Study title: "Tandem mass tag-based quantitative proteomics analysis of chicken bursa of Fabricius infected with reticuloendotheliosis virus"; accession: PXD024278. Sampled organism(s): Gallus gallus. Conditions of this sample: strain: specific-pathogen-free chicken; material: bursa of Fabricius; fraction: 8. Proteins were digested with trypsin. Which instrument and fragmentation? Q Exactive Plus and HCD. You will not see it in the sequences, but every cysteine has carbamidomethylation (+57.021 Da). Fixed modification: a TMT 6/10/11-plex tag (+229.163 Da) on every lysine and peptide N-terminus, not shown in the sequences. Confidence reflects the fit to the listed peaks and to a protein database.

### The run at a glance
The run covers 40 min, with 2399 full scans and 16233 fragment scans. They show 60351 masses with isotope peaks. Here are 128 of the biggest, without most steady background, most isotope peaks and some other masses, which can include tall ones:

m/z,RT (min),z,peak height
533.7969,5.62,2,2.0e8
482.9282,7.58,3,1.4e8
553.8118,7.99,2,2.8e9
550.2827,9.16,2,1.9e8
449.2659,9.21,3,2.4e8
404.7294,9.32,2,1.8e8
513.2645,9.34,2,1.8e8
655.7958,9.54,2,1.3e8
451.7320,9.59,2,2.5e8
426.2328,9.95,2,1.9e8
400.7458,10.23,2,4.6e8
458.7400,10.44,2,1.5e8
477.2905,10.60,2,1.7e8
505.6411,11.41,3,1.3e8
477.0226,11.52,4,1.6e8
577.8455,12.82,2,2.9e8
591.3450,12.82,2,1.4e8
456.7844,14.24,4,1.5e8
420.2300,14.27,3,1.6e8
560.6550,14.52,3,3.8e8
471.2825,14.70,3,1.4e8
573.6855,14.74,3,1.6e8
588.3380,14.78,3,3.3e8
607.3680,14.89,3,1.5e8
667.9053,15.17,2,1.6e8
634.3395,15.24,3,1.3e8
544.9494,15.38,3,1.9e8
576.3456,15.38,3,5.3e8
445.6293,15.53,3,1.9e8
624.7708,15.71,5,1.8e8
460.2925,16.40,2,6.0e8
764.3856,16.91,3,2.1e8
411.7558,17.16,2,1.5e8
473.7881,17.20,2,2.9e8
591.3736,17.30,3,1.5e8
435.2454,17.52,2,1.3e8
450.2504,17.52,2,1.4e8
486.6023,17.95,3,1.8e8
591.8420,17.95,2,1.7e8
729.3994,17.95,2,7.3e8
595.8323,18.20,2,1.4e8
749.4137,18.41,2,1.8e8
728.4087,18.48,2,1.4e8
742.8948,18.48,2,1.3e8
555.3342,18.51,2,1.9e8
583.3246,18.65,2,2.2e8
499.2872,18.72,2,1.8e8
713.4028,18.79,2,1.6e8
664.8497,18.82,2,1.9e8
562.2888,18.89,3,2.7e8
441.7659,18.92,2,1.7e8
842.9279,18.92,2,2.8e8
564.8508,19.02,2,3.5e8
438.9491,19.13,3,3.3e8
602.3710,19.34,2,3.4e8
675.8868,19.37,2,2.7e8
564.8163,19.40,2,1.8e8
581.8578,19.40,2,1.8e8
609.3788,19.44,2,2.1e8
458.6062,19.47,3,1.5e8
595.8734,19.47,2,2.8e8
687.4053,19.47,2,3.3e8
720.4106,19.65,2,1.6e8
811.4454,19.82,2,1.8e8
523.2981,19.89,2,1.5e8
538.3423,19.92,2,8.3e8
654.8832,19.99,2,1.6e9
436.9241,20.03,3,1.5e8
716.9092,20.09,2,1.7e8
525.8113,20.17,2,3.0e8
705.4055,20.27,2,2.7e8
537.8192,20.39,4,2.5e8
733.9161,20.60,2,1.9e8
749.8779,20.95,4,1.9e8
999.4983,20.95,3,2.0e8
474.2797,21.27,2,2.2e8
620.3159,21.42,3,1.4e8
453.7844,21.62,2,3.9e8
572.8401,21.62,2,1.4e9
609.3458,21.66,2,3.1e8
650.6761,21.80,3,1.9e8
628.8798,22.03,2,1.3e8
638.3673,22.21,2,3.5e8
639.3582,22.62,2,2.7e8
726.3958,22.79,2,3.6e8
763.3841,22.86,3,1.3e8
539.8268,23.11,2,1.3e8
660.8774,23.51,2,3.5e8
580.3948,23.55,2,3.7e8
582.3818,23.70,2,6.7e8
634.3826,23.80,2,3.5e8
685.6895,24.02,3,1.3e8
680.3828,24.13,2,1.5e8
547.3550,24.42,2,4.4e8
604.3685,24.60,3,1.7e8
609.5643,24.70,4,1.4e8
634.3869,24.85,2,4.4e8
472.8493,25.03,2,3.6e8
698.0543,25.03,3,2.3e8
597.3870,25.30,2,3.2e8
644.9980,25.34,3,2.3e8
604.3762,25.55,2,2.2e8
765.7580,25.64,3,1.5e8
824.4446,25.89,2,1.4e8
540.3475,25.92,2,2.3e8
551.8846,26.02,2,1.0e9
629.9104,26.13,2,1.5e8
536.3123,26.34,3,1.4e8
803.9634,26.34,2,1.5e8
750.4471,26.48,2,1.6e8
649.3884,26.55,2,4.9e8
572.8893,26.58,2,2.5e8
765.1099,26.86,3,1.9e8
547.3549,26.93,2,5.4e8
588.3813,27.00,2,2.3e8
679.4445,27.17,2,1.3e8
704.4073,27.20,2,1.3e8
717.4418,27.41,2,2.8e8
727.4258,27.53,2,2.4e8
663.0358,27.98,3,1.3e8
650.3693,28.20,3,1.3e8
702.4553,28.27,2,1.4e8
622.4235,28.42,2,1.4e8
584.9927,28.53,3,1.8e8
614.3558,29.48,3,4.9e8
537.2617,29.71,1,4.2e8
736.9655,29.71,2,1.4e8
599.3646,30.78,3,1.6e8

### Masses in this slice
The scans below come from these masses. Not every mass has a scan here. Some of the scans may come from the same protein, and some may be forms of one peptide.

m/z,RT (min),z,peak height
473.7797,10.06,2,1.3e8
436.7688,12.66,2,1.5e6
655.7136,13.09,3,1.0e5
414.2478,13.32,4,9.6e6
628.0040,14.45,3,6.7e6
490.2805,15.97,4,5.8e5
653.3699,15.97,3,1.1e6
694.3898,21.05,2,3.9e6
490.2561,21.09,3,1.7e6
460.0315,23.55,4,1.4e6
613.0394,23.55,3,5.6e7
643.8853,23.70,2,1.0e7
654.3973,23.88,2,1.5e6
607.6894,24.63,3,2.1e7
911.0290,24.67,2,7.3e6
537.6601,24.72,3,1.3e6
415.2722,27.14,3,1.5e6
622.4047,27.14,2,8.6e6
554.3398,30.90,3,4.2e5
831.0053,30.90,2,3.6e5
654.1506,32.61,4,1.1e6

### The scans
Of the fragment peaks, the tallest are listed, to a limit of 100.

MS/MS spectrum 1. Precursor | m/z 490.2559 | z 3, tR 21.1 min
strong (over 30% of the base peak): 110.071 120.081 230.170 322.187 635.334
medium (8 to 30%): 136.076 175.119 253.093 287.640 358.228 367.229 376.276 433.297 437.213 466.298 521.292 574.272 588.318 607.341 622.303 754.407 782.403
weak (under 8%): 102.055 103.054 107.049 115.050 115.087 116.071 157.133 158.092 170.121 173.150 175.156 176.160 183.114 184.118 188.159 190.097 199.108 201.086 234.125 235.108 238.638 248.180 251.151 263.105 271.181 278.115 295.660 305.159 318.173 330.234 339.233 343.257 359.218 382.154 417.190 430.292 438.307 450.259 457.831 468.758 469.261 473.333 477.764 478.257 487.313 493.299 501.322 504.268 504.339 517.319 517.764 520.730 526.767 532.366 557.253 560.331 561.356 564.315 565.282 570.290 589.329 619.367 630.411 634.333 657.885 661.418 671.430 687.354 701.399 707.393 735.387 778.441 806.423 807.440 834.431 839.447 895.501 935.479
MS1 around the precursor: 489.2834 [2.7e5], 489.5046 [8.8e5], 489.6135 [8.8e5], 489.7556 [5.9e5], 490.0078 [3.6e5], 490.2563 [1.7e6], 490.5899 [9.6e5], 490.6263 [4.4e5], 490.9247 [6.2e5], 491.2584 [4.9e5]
Ion assignments: 175.119 = y1, 322.187 = y2, 437.213 = y3, 574.272 = y4, 287.640 = y4^2+, 687.354 = y5, 834.431 = y6, 358.228 = b1, 521.292 = b2, 635.334 = b3, 782.403 = b4, 158.092 = y1-17, 305.159 = y2-17, 504.268 = b2-17, 565.282 = b7-18^2+, 330.234 = a1, 493.299 = a2, 607.341 = a3, 754.407 = a4, 251.151 = int. IH, 253.093 = int. HD, 278.115 = int. YN, 110.071 = immonium H, 120.081 = immonium F, 136.076 = immonium Y, 230.170 = intact tag
Top candidate: QYNFIHDFR, probability 0.99
From: Cyclin-dependent kinase inhibitor 3 (CDKN3, A0A8V0Z256)

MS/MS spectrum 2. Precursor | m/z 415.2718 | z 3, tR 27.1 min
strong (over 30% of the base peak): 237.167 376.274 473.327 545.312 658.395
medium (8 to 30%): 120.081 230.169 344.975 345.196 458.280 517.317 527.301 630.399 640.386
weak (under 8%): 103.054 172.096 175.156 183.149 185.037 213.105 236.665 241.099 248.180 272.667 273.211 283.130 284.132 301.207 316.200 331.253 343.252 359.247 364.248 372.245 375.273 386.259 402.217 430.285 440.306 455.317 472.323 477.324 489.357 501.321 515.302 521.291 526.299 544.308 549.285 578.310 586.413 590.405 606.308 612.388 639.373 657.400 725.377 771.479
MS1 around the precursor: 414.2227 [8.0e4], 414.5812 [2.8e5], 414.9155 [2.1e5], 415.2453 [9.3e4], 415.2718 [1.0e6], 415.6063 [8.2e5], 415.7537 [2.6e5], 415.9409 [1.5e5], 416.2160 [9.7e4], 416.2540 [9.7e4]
Ion assignments: 376.274 = y1, 473.327 = y2, 237.167 = y2^2+, 586.413 = y3, 345.196 = b1, 458.280 = b2, 545.312 = b3, 658.395 = b4, 771.479 = b5, 359.247 = y1-17, 455.317 = y2-18, 527.301 = b3-18, 640.386 = b4-18, 430.285 = a2, 517.317 = a3, 630.399 = a4, 230.169 = intact tag
Top candidate: DLSILPK, probability 0.99
From: Apoptotic protease-activating factor 1 (APAF1, A0A8V0Y7E8)

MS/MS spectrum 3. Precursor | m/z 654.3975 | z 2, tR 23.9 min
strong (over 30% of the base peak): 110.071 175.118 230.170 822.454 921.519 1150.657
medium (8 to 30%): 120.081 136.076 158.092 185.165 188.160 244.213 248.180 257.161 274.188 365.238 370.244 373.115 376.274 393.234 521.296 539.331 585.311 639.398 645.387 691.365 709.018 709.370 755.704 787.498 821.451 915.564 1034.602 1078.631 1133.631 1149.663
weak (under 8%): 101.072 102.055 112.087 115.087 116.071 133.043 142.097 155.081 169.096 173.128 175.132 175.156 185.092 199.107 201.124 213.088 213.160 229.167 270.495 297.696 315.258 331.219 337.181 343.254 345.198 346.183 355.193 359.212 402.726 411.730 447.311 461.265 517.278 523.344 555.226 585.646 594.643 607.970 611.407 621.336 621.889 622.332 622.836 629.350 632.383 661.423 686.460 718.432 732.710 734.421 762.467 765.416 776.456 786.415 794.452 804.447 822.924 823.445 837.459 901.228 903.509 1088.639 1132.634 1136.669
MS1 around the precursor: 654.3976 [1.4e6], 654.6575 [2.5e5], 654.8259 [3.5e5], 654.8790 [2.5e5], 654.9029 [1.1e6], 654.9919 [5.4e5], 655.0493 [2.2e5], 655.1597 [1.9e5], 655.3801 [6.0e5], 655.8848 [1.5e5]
Ion assignments: 175.118 = y1, 274.188 = y2, 686.460 = y6, 787.498 = y7, 915.564 = y8, 393.234 = b1, 521.296 = b2, 622.332 = b3, 709.370 = b4, 822.454 = b5, 921.519 = b6, 1034.602 = b7, 158.092 = y1-17, 257.161 = y2-17, 370.244 = y3-17, 691.365 = b4-18, 804.447 = b5-18, 903.509 = b6-18, 365.238 = a1, 645.387 = precursor-18^2+, 101.072 = immonium Q, 112.087 = immonium R-17, 136.076 = immonium Y, 230.170 = intact tag
Top candidate: YQTSLVLVR, probability 0.99
From: Platelet-derived growth factor receptor beta (PDGFRB, A0A8V0YZE5)

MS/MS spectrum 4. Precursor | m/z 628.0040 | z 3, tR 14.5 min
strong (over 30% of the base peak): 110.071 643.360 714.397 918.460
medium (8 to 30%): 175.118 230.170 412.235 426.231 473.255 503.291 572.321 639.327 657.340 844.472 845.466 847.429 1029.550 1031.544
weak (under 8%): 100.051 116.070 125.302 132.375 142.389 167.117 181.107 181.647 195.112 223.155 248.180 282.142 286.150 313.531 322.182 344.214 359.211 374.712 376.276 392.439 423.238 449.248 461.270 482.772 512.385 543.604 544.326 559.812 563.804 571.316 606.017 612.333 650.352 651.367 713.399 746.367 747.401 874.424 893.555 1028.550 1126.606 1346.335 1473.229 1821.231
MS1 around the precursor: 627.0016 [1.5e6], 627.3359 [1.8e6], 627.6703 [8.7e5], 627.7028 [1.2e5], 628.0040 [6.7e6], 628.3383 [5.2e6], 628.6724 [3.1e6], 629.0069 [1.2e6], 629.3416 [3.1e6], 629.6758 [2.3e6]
Ion assignments: 175.118 = y1, 503.291 = y4, 847.429 = y7, 918.460 = y8, 1031.544 = y9, 359.211 = b1, 473.255 = b2, 572.321 = b3, 643.360 = b4, 714.397 = b5, 426.231 = b6^2+, 482.772 = b7^2+, 286.150 = y2-17, 559.812 = b9-18^2+, 544.326 = a3, 110.071 = immonium H, 230.170 = intact tag
Top candidate: ENVAAHLATQDTVQR, probability 0.99
From: Cyclin-dependent kinase inhibitor 3 (CDKN3, A0A8V0Z256)

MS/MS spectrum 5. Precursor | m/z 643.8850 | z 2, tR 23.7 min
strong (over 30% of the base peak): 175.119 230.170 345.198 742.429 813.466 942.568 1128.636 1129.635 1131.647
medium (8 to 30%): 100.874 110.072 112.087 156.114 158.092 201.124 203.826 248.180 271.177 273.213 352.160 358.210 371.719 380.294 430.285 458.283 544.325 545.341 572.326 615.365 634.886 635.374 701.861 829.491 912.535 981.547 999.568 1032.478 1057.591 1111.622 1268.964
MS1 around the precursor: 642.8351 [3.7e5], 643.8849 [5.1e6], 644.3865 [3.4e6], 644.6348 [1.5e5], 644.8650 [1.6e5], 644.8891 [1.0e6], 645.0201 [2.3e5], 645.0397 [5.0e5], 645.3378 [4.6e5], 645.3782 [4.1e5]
Ion assignments: 175.119 = y1, 545.341 = y5, 829.491 = y8, 942.568 = y9, 345.198 = b1, 458.283 = b2, 572.326 = b3, 742.429 = b5, 813.466 = b6, 912.535 = b7, 999.568 = b8, 158.092 = y1-17, 271.177 = y2-17, 358.210 = y3-17, 430.285 = a2, 544.325 = a3, 634.886 = precursor-18^2+, 635.374 = precursor-17^2+, 201.124 = int. SL, 112.087 = immonium R-17, 230.170 = intact tag
Top candidate: DINAVAVSLR, probability 0.99
From: eIF5-mimic protein 2 (BZW1, Q5ZLT7)

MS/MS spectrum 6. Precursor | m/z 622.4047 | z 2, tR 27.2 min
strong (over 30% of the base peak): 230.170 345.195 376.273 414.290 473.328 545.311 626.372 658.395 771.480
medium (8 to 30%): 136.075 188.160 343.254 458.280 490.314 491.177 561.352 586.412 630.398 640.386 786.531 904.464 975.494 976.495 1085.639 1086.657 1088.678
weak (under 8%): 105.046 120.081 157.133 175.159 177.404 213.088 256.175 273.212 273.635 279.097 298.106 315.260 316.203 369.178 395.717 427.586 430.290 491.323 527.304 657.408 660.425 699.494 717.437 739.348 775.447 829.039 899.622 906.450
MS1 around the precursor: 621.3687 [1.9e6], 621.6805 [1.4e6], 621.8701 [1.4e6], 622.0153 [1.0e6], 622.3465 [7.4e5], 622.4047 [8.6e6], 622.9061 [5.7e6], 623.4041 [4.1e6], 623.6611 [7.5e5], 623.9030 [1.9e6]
The same neutral mass as scan 2, at another charge and at about the same time. The peaks in common include that scan's b1, b2, b3, b4, b5, y1, y2 and y3.
Ion assignments: 376.273 = y1, 473.328 = y2, 586.412 = y3, 699.494 = y4, 786.531 = y5, 345.195 = b1, 458.280 = b2, 545.311 = b3, 658.395 = b4, 771.480 = b5, 527.304 = b3-18, 640.386 = b4-18, 430.290 = a2, 630.398 = a4, 230.170 = intact tag
Top candidate: DLSILPK, probability 0.99
From: Apoptotic protease-activating factor 1 (APAF1, A0A8V0Y7E8)

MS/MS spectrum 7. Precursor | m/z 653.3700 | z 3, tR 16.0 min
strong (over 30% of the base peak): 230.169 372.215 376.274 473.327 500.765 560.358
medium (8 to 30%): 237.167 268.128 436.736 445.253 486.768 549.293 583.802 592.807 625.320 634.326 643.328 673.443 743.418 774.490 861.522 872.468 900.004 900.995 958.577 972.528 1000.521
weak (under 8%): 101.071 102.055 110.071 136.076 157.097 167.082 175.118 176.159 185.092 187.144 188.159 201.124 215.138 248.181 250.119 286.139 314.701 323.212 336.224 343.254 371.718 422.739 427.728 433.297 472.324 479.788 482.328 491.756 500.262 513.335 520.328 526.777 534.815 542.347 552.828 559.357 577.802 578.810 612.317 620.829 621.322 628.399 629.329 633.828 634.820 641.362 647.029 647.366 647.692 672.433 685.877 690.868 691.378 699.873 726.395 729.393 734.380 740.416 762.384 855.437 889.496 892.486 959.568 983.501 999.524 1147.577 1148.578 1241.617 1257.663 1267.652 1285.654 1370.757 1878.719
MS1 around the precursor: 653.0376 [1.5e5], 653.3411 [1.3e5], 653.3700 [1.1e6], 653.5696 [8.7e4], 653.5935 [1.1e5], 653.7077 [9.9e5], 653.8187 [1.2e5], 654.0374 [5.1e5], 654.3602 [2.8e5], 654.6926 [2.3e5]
Ion assignments: 376.274 = y1, 473.327 = y2, 237.167 = y2^2+, 560.358 = y3, 673.443 = y4, 774.490 = y5, 861.522 = y6, 958.577 = y7, 479.788 = y7^2+, 628.399 = b3, 314.701 = b3^2+, 743.418 = b4, 372.215 = b4^2+, 872.468 = b5, 436.736 = b5^2+, 1000.521 = b6, 500.765 = b6^2+, 549.293 = b7^2+, 592.807 = b8^2+, 1285.654 = b9, 643.328 = b9^2+, 699.873 = b10^2+, 542.347 = y3-18, 534.815 = y8-18^2+, 482.328 = b2-17, 726.395 = b4-17, 855.437 = b5-17, 427.728 = b5-18^2+, 983.501 = b6-17, 491.756 = b6-18^2+, 583.802 = b8-18^2+, 1267.652 = b9-18, 634.326 = b9-18^2+, 634.820 = b9-17^2+, 690.868 = b10-18^2+, 734.380 = b11-18^2+, 972.528 = a6, 1257.663 = a9, 647.366 = precursor-18^3+, 647.692 = precursor-17^3+, 157.097 = int. PS-28, 167.082 = int. PS-18, 185.092 = int. PS, 187.144 = int. TL-28, 201.124 = int. LS, 215.138 = int. TL, 268.128 = int. PST-18, 286.139 = int. PST, 101.071 = immonium Q, 102.055 = immonium E, 230.169 = intact tag
Top candidate: RLEDEQPSTLSPK, probability 0.99
From: Calcium-activated potassium channel subunit alpha-1 (KCNMA1, Q8AYS8)

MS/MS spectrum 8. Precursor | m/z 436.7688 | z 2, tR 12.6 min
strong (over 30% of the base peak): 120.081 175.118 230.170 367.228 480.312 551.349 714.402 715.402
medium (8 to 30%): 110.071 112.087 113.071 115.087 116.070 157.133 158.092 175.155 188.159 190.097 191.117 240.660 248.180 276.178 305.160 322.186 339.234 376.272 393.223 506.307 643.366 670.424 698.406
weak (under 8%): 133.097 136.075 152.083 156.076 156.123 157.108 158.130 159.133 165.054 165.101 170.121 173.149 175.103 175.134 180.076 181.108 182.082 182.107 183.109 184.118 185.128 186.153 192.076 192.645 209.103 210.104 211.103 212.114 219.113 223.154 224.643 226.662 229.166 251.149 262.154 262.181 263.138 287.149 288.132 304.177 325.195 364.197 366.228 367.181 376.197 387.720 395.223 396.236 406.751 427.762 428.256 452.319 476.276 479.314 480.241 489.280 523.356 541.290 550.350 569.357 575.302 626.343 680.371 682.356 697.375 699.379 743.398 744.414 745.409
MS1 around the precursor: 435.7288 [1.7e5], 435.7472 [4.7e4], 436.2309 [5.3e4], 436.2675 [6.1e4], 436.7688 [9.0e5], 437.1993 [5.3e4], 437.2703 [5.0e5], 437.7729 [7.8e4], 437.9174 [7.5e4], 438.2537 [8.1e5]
Ion assignments: none made
Top candidate: unassigned

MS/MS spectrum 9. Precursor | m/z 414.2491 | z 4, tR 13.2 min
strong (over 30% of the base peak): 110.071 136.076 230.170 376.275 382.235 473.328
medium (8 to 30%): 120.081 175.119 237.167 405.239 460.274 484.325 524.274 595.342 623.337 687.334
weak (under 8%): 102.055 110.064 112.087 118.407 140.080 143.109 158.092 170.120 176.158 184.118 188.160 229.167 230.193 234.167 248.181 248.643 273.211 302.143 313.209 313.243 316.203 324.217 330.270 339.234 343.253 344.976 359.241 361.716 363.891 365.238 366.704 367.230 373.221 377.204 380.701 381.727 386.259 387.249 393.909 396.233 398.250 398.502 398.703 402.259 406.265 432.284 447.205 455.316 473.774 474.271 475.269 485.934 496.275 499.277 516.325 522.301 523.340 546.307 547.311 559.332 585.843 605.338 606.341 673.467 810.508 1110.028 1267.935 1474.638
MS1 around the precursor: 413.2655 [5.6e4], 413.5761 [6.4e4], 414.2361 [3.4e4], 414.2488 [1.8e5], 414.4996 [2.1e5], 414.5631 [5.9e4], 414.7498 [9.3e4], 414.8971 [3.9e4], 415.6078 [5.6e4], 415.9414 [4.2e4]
Ion assignments: 376.275 = y1, 473.328 = y2, 237.167 = y2^2+, 484.325 = y4^2+, 377.204 = b1, 524.274 = b2, 687.334 = b3, 455.316 = y2-18, 460.274 = b2-64, 623.337 = b3-64, 496.275 = a2, 398.250 = precursor-64^4+, 110.071 = immonium H, 120.081 = immonium F, 136.076 = immonium Y, 230.170 = intact tag, 398.502 = precursor-64^4+ M+1
Top candidate: M(ox)FYHKPK, probability 0.95
From: ATP binding cassette subfamily D member 2 (ABCD2, A0A1D5PHR1)

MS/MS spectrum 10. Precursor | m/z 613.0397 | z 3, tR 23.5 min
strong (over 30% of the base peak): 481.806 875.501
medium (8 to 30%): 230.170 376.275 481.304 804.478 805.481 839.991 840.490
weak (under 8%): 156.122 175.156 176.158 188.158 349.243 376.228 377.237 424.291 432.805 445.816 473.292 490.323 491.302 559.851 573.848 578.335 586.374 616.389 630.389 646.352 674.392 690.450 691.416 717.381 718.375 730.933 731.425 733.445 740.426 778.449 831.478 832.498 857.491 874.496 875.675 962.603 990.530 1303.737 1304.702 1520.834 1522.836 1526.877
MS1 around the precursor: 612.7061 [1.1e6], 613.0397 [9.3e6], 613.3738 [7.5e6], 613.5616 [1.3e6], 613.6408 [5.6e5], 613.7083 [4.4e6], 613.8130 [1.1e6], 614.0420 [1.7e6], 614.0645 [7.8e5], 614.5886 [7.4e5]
Ion assignments: 376.275 = y1, 491.302 = y2, 578.335 = y3, 691.416 = y4, 778.449 = y5, 875.501 = y6, 990.530 = y7, 674.392 = y8^2+, 730.933 = y9^2+, 377.237 = b1, 490.323 = b2, 424.291 = b3^2+, 962.603 = b4, 481.806 = b4^2+, 573.848 = b6^2+, 630.389 = b7^2+, 731.425 = b9^2+, 473.292 = y2-18, 857.491 = y6-18, 349.243 = a1, 586.374 = int. LKD, 230.170 = intact tag
Top candidate: FLKDPSLSDK, probability 0.99
From: Lysosomal Pro-X carboxypeptidase (PRCP, A0A1D5PVG8)

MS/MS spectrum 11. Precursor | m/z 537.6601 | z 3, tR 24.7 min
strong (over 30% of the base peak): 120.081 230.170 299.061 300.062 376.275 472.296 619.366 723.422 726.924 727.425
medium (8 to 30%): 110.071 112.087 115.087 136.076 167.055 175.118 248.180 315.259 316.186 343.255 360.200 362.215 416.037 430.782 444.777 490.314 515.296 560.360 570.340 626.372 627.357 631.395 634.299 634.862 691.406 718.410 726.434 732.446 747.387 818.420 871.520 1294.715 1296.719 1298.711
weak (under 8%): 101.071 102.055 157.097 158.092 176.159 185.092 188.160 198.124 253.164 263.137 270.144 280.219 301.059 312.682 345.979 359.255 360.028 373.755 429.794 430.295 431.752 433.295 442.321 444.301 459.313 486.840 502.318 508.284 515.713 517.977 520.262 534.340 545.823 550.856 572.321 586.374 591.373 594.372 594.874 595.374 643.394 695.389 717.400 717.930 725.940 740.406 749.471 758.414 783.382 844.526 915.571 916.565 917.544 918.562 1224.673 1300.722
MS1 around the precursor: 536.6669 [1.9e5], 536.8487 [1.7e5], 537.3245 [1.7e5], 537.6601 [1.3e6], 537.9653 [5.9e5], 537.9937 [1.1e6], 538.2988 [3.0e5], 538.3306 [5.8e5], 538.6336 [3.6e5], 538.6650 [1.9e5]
Ion assignments: 376.275 = y1, 626.372 = y3, 723.422 = y4, 362.215 = y4^2+, 570.340 = y7^2+, 634.862 = y8^2+, 343.255 = b1, 472.296 = b2, 619.366 = b3, 732.446 = b4, 444.777 = b5^2+, 431.752 = y5-17^2+, 871.520 = b5-17, 315.259 = a1, 444.301 = a2, 591.373 = a3, 102.055 = immonium E, 112.087 = immonium R-17, 120.081 = immonium F, 136.076 = immonium Y, 230.170 = intact tag
Top candidate: IEFLRPSYK, probability 0.99
From: UTP20 small subunit processome component (UTP20, A0A8V0YC22)

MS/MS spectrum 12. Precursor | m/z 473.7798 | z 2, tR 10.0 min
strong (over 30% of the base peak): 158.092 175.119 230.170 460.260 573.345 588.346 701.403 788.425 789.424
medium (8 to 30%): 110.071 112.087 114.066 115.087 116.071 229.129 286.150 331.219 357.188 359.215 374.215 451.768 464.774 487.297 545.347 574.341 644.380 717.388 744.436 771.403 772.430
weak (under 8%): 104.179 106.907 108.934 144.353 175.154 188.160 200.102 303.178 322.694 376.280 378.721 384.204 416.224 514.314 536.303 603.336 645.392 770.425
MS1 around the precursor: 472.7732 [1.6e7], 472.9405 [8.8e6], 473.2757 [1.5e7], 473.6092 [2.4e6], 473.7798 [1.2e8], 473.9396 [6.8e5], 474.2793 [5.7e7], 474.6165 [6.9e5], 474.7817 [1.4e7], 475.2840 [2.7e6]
Ion assignments: 175.119 = y1, 303.178 = y3, 374.215 = y4, 487.297 = y5, 588.346 = y6, 359.215 = b1, 460.260 = b2, 573.345 = b3, 644.380 = b4, 701.403 = b5, 158.092 = y1-17, 229.129 = y2-17, 286.150 = y3-17, 357.188 = y4-17, 331.219 = a1, 545.347 = a3, 464.774 = precursor-18^2+, 200.102 = int. AGA, 112.087 = immonium R-17, 230.170 = intact tag
Top candidate: ETIAGAR, probability 0.99
From: Lysosomal Pro-X carboxypeptidase (PRCP, A0A1D5PVG8)

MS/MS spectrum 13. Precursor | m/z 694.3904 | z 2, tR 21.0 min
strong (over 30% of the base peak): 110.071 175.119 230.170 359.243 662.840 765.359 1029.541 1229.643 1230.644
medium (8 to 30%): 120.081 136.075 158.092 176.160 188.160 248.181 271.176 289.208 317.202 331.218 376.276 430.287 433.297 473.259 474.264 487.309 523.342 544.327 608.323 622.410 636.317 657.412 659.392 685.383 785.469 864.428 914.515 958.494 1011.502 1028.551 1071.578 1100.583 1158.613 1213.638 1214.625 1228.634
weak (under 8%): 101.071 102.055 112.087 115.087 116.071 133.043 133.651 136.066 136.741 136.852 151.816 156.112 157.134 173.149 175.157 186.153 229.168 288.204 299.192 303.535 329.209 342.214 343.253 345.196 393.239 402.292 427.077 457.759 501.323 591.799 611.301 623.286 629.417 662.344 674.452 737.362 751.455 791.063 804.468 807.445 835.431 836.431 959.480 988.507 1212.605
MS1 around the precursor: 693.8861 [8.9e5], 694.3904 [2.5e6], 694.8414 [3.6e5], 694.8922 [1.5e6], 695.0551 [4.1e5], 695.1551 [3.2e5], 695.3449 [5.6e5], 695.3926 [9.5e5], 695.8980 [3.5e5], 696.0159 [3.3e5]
Ion assignments: 175.119 = y1, 288.204 = y2, 359.243 = y3, 474.264 = y4, 958.494 = y9, 1071.578 = y10, 317.202 = b1, 430.287 = b2, 487.309 = b3, 544.327 = b4, 657.412 = b5, 785.469 = b6, 914.515 = b7, 1029.541 = b8, 1100.583 = b9, 158.092 = y1-17, 271.176 = y2-17, 342.214 = y3-17, 289.208 = a1, 402.292 = a2, 629.417 = a5, 685.383 = precursor-18^2+, 101.071 = immonium Q, 102.055 = immonium E, 112.087 = immonium R-17, 230.170 = intact tag
Top candidate: SLGGLQEDALR, probability 0.99
From: G protein nucleolar 3 like (GN3L, A0A8V0X039)

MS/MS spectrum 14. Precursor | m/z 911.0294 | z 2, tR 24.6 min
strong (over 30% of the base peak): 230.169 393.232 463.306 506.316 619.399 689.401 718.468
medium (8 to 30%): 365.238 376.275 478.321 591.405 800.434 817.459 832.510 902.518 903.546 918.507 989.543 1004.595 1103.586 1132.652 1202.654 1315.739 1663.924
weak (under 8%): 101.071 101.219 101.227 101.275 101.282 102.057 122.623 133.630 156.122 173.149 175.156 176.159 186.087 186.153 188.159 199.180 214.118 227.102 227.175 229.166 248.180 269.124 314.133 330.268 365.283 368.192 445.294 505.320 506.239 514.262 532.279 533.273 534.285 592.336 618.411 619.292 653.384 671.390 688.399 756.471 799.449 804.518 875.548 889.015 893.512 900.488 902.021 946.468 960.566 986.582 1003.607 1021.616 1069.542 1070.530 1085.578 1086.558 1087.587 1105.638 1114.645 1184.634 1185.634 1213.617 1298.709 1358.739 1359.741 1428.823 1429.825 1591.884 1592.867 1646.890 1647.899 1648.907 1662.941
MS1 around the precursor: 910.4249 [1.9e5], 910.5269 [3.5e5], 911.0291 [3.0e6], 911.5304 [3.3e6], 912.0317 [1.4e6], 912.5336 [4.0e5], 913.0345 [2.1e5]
Ion assignments: 376.275 = y1, 463.306 = y2, 689.401 = y4, 817.459 = y5, 918.507 = y6, 989.543 = y7, 1103.586 = y8, 1202.654 = y9, 1315.739 = y10, 1428.823 = y11, 393.232 = b1, 506.316 = b2, 619.399 = b3, 718.468 = b4, 832.510 = b5, 903.546 = b6, 1004.595 = b7, 1132.652 = b8, 1358.739 = b10, 445.294 = y2-18, 671.390 = y4-18, 799.449 = y5-18, 800.434 = y5-17, 900.488 = y6-18, 1085.578 = y8-18, 1086.558 = y8-17, 1184.634 = y9-18, 1185.634 = y9-17, 1298.709 = y10-17, 986.582 = b7-18, 1114.645 = b8-18, 365.238 = a1, 478.321 = a2, 591.405 = a3, 804.518 = a5, 875.548 = a6, 902.021 = precursor-18^2+, 902.518 = precursor-17^2+, 186.087 = int. NA, 199.180 = int. LI-28, 214.118 = int. VN, 227.102 = int. PE, 227.175 = int. LI, 314.133 = int. PES, 101.071 = immonium Q, 230.169 = intact tag, 1359.741 = b10 M+1, 1429.825 = y11 M+1
Top candidate: YLIVNATQPESK, probability 0.99
From: 14-3-3 protein beta/alpha (YWHAB, Q5ZLQ6)

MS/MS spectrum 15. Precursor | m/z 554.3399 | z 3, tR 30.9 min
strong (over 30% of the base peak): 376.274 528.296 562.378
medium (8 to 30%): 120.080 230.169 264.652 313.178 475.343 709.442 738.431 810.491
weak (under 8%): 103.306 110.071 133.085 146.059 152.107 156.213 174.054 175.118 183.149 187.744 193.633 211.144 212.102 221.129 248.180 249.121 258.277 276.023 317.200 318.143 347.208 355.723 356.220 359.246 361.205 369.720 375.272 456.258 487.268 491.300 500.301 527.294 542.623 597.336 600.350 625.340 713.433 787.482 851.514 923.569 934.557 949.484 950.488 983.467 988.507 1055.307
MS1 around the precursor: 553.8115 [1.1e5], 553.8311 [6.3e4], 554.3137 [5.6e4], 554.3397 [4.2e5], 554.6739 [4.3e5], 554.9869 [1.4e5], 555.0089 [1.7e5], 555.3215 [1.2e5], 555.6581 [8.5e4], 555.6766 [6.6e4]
Ion assignments: 376.274 = y1, 475.343 = y2, 562.378 = y3, 709.442 = y4, 810.491 = y5, 923.569 = y6, 317.200 = b1, 528.296 = b3, 625.340 = b4, 738.431 = b5, 851.514 = b6, 359.246 = y1-17, 934.557 = b7-18, 500.301 = a3, 183.149 = int. PL-28, 211.144 = int. PL, 212.102 = int. PN, 221.129 = int. TF-28, 249.121 = int. TF, 120.080 = immonium F, 230.169 = intact tag
Top candidate: SPNPLLTFSVK, probability 0.99
From: Pleckstrin homology like domain family B member 2 (PHLDB2, A0A8V0XPF2)

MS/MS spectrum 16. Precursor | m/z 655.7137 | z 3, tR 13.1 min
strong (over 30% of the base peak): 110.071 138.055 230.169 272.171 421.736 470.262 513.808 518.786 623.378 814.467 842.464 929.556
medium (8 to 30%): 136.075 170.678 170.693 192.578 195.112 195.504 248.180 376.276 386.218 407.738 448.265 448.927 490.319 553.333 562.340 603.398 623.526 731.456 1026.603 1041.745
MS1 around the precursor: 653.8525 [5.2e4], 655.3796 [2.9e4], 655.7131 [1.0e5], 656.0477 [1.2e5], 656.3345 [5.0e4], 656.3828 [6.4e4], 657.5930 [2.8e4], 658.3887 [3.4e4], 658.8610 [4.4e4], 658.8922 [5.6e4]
Ion assignments: 376.276 = y1, 490.319 = y2, 603.398 = y3, 731.456 = y4, 929.556 = y6, 1026.603 = y7, 513.808 = y7^2+, 562.340 = y8^2+, 386.218 = b5^2+, 842.464 = b6, 421.736 = b6^2+, 470.262 = b7^2+, 518.786 = b8^2+, 553.333 = b3-17, 814.467 = a6, 195.112 = int. PP, 230.169 = intact tag
Top candidate: RPSNSAPPPTQLNK, probability 0.99
From: Serine/threonine protein phosphatase 2A regulatory subunit (PPP2R5D, A0A8V0Z7F0)

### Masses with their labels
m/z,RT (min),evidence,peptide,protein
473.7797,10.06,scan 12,ETIAGAR,PRCP
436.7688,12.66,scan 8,no label,-
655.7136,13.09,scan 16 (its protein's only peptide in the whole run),RPSNSAPPPTQLNK,PPP2R5D (rests on one peptide)
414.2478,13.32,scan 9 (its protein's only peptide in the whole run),M(ox)FYHKPK,ABCD2 (rests on one peptide)
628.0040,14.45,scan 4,ENVAAHLATQDTVQR,CDKN3
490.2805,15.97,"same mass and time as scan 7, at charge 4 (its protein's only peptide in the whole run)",RLEDEQPSTLSPK,KCNMA1 (rests on one peptide)
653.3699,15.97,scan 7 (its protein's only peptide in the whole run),RLEDEQPSTLSPK,KCNMA1 (rests on one peptide)
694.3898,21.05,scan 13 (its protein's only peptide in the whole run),SLGGLQEDALR,GN3L (rests on one peptide)
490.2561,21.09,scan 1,QYNFIHDFR,CDKN3
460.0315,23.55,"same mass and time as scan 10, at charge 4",FLKDPSLSDK,PRCP
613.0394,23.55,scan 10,FLKDPSLSDK,PRCP
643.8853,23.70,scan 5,DINAVAVSLR,BZW1
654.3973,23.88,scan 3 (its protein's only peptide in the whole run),YQTSLVLVR,PDGFRB (rests on one peptide)
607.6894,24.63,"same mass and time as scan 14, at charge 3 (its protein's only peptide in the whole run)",YLIVNATQPESK,YWHAB (rests on one peptide)
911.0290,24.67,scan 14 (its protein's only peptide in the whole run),YLIVNATQPESK,YWHAB (rests on one peptide)
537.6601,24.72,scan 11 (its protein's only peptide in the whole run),IEFLRPSYK,UTP20 (rests on one peptide)
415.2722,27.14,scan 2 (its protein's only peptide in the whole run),DLSILPK,APAF1 (rests on one peptide)
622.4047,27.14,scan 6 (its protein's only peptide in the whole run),DLSILPK,APAF1 (rests on one peptide)
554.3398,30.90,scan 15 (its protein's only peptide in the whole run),SPNPLLTFSVK,PHLDB2 (rests on one peptide)
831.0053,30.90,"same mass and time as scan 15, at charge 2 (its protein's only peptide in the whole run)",SPNPLLTFSVK,PHLDB2 (rests on one peptide)
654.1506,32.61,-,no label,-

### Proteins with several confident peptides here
- Scans 1 and 4: 2 peptides of Cyclin-dependent kinase inhibitor 3 (CDKN3, A0A8V0Z256). These scans cover residues 214-237 of its 241 residues.
- Scans 10 and 12: 2 peptides of Lysosomal Pro-X carboxypeptidase (PRCP, A0A1D5PVG8). These scans cover residues 153-159 and 303-312 of its 483 residues.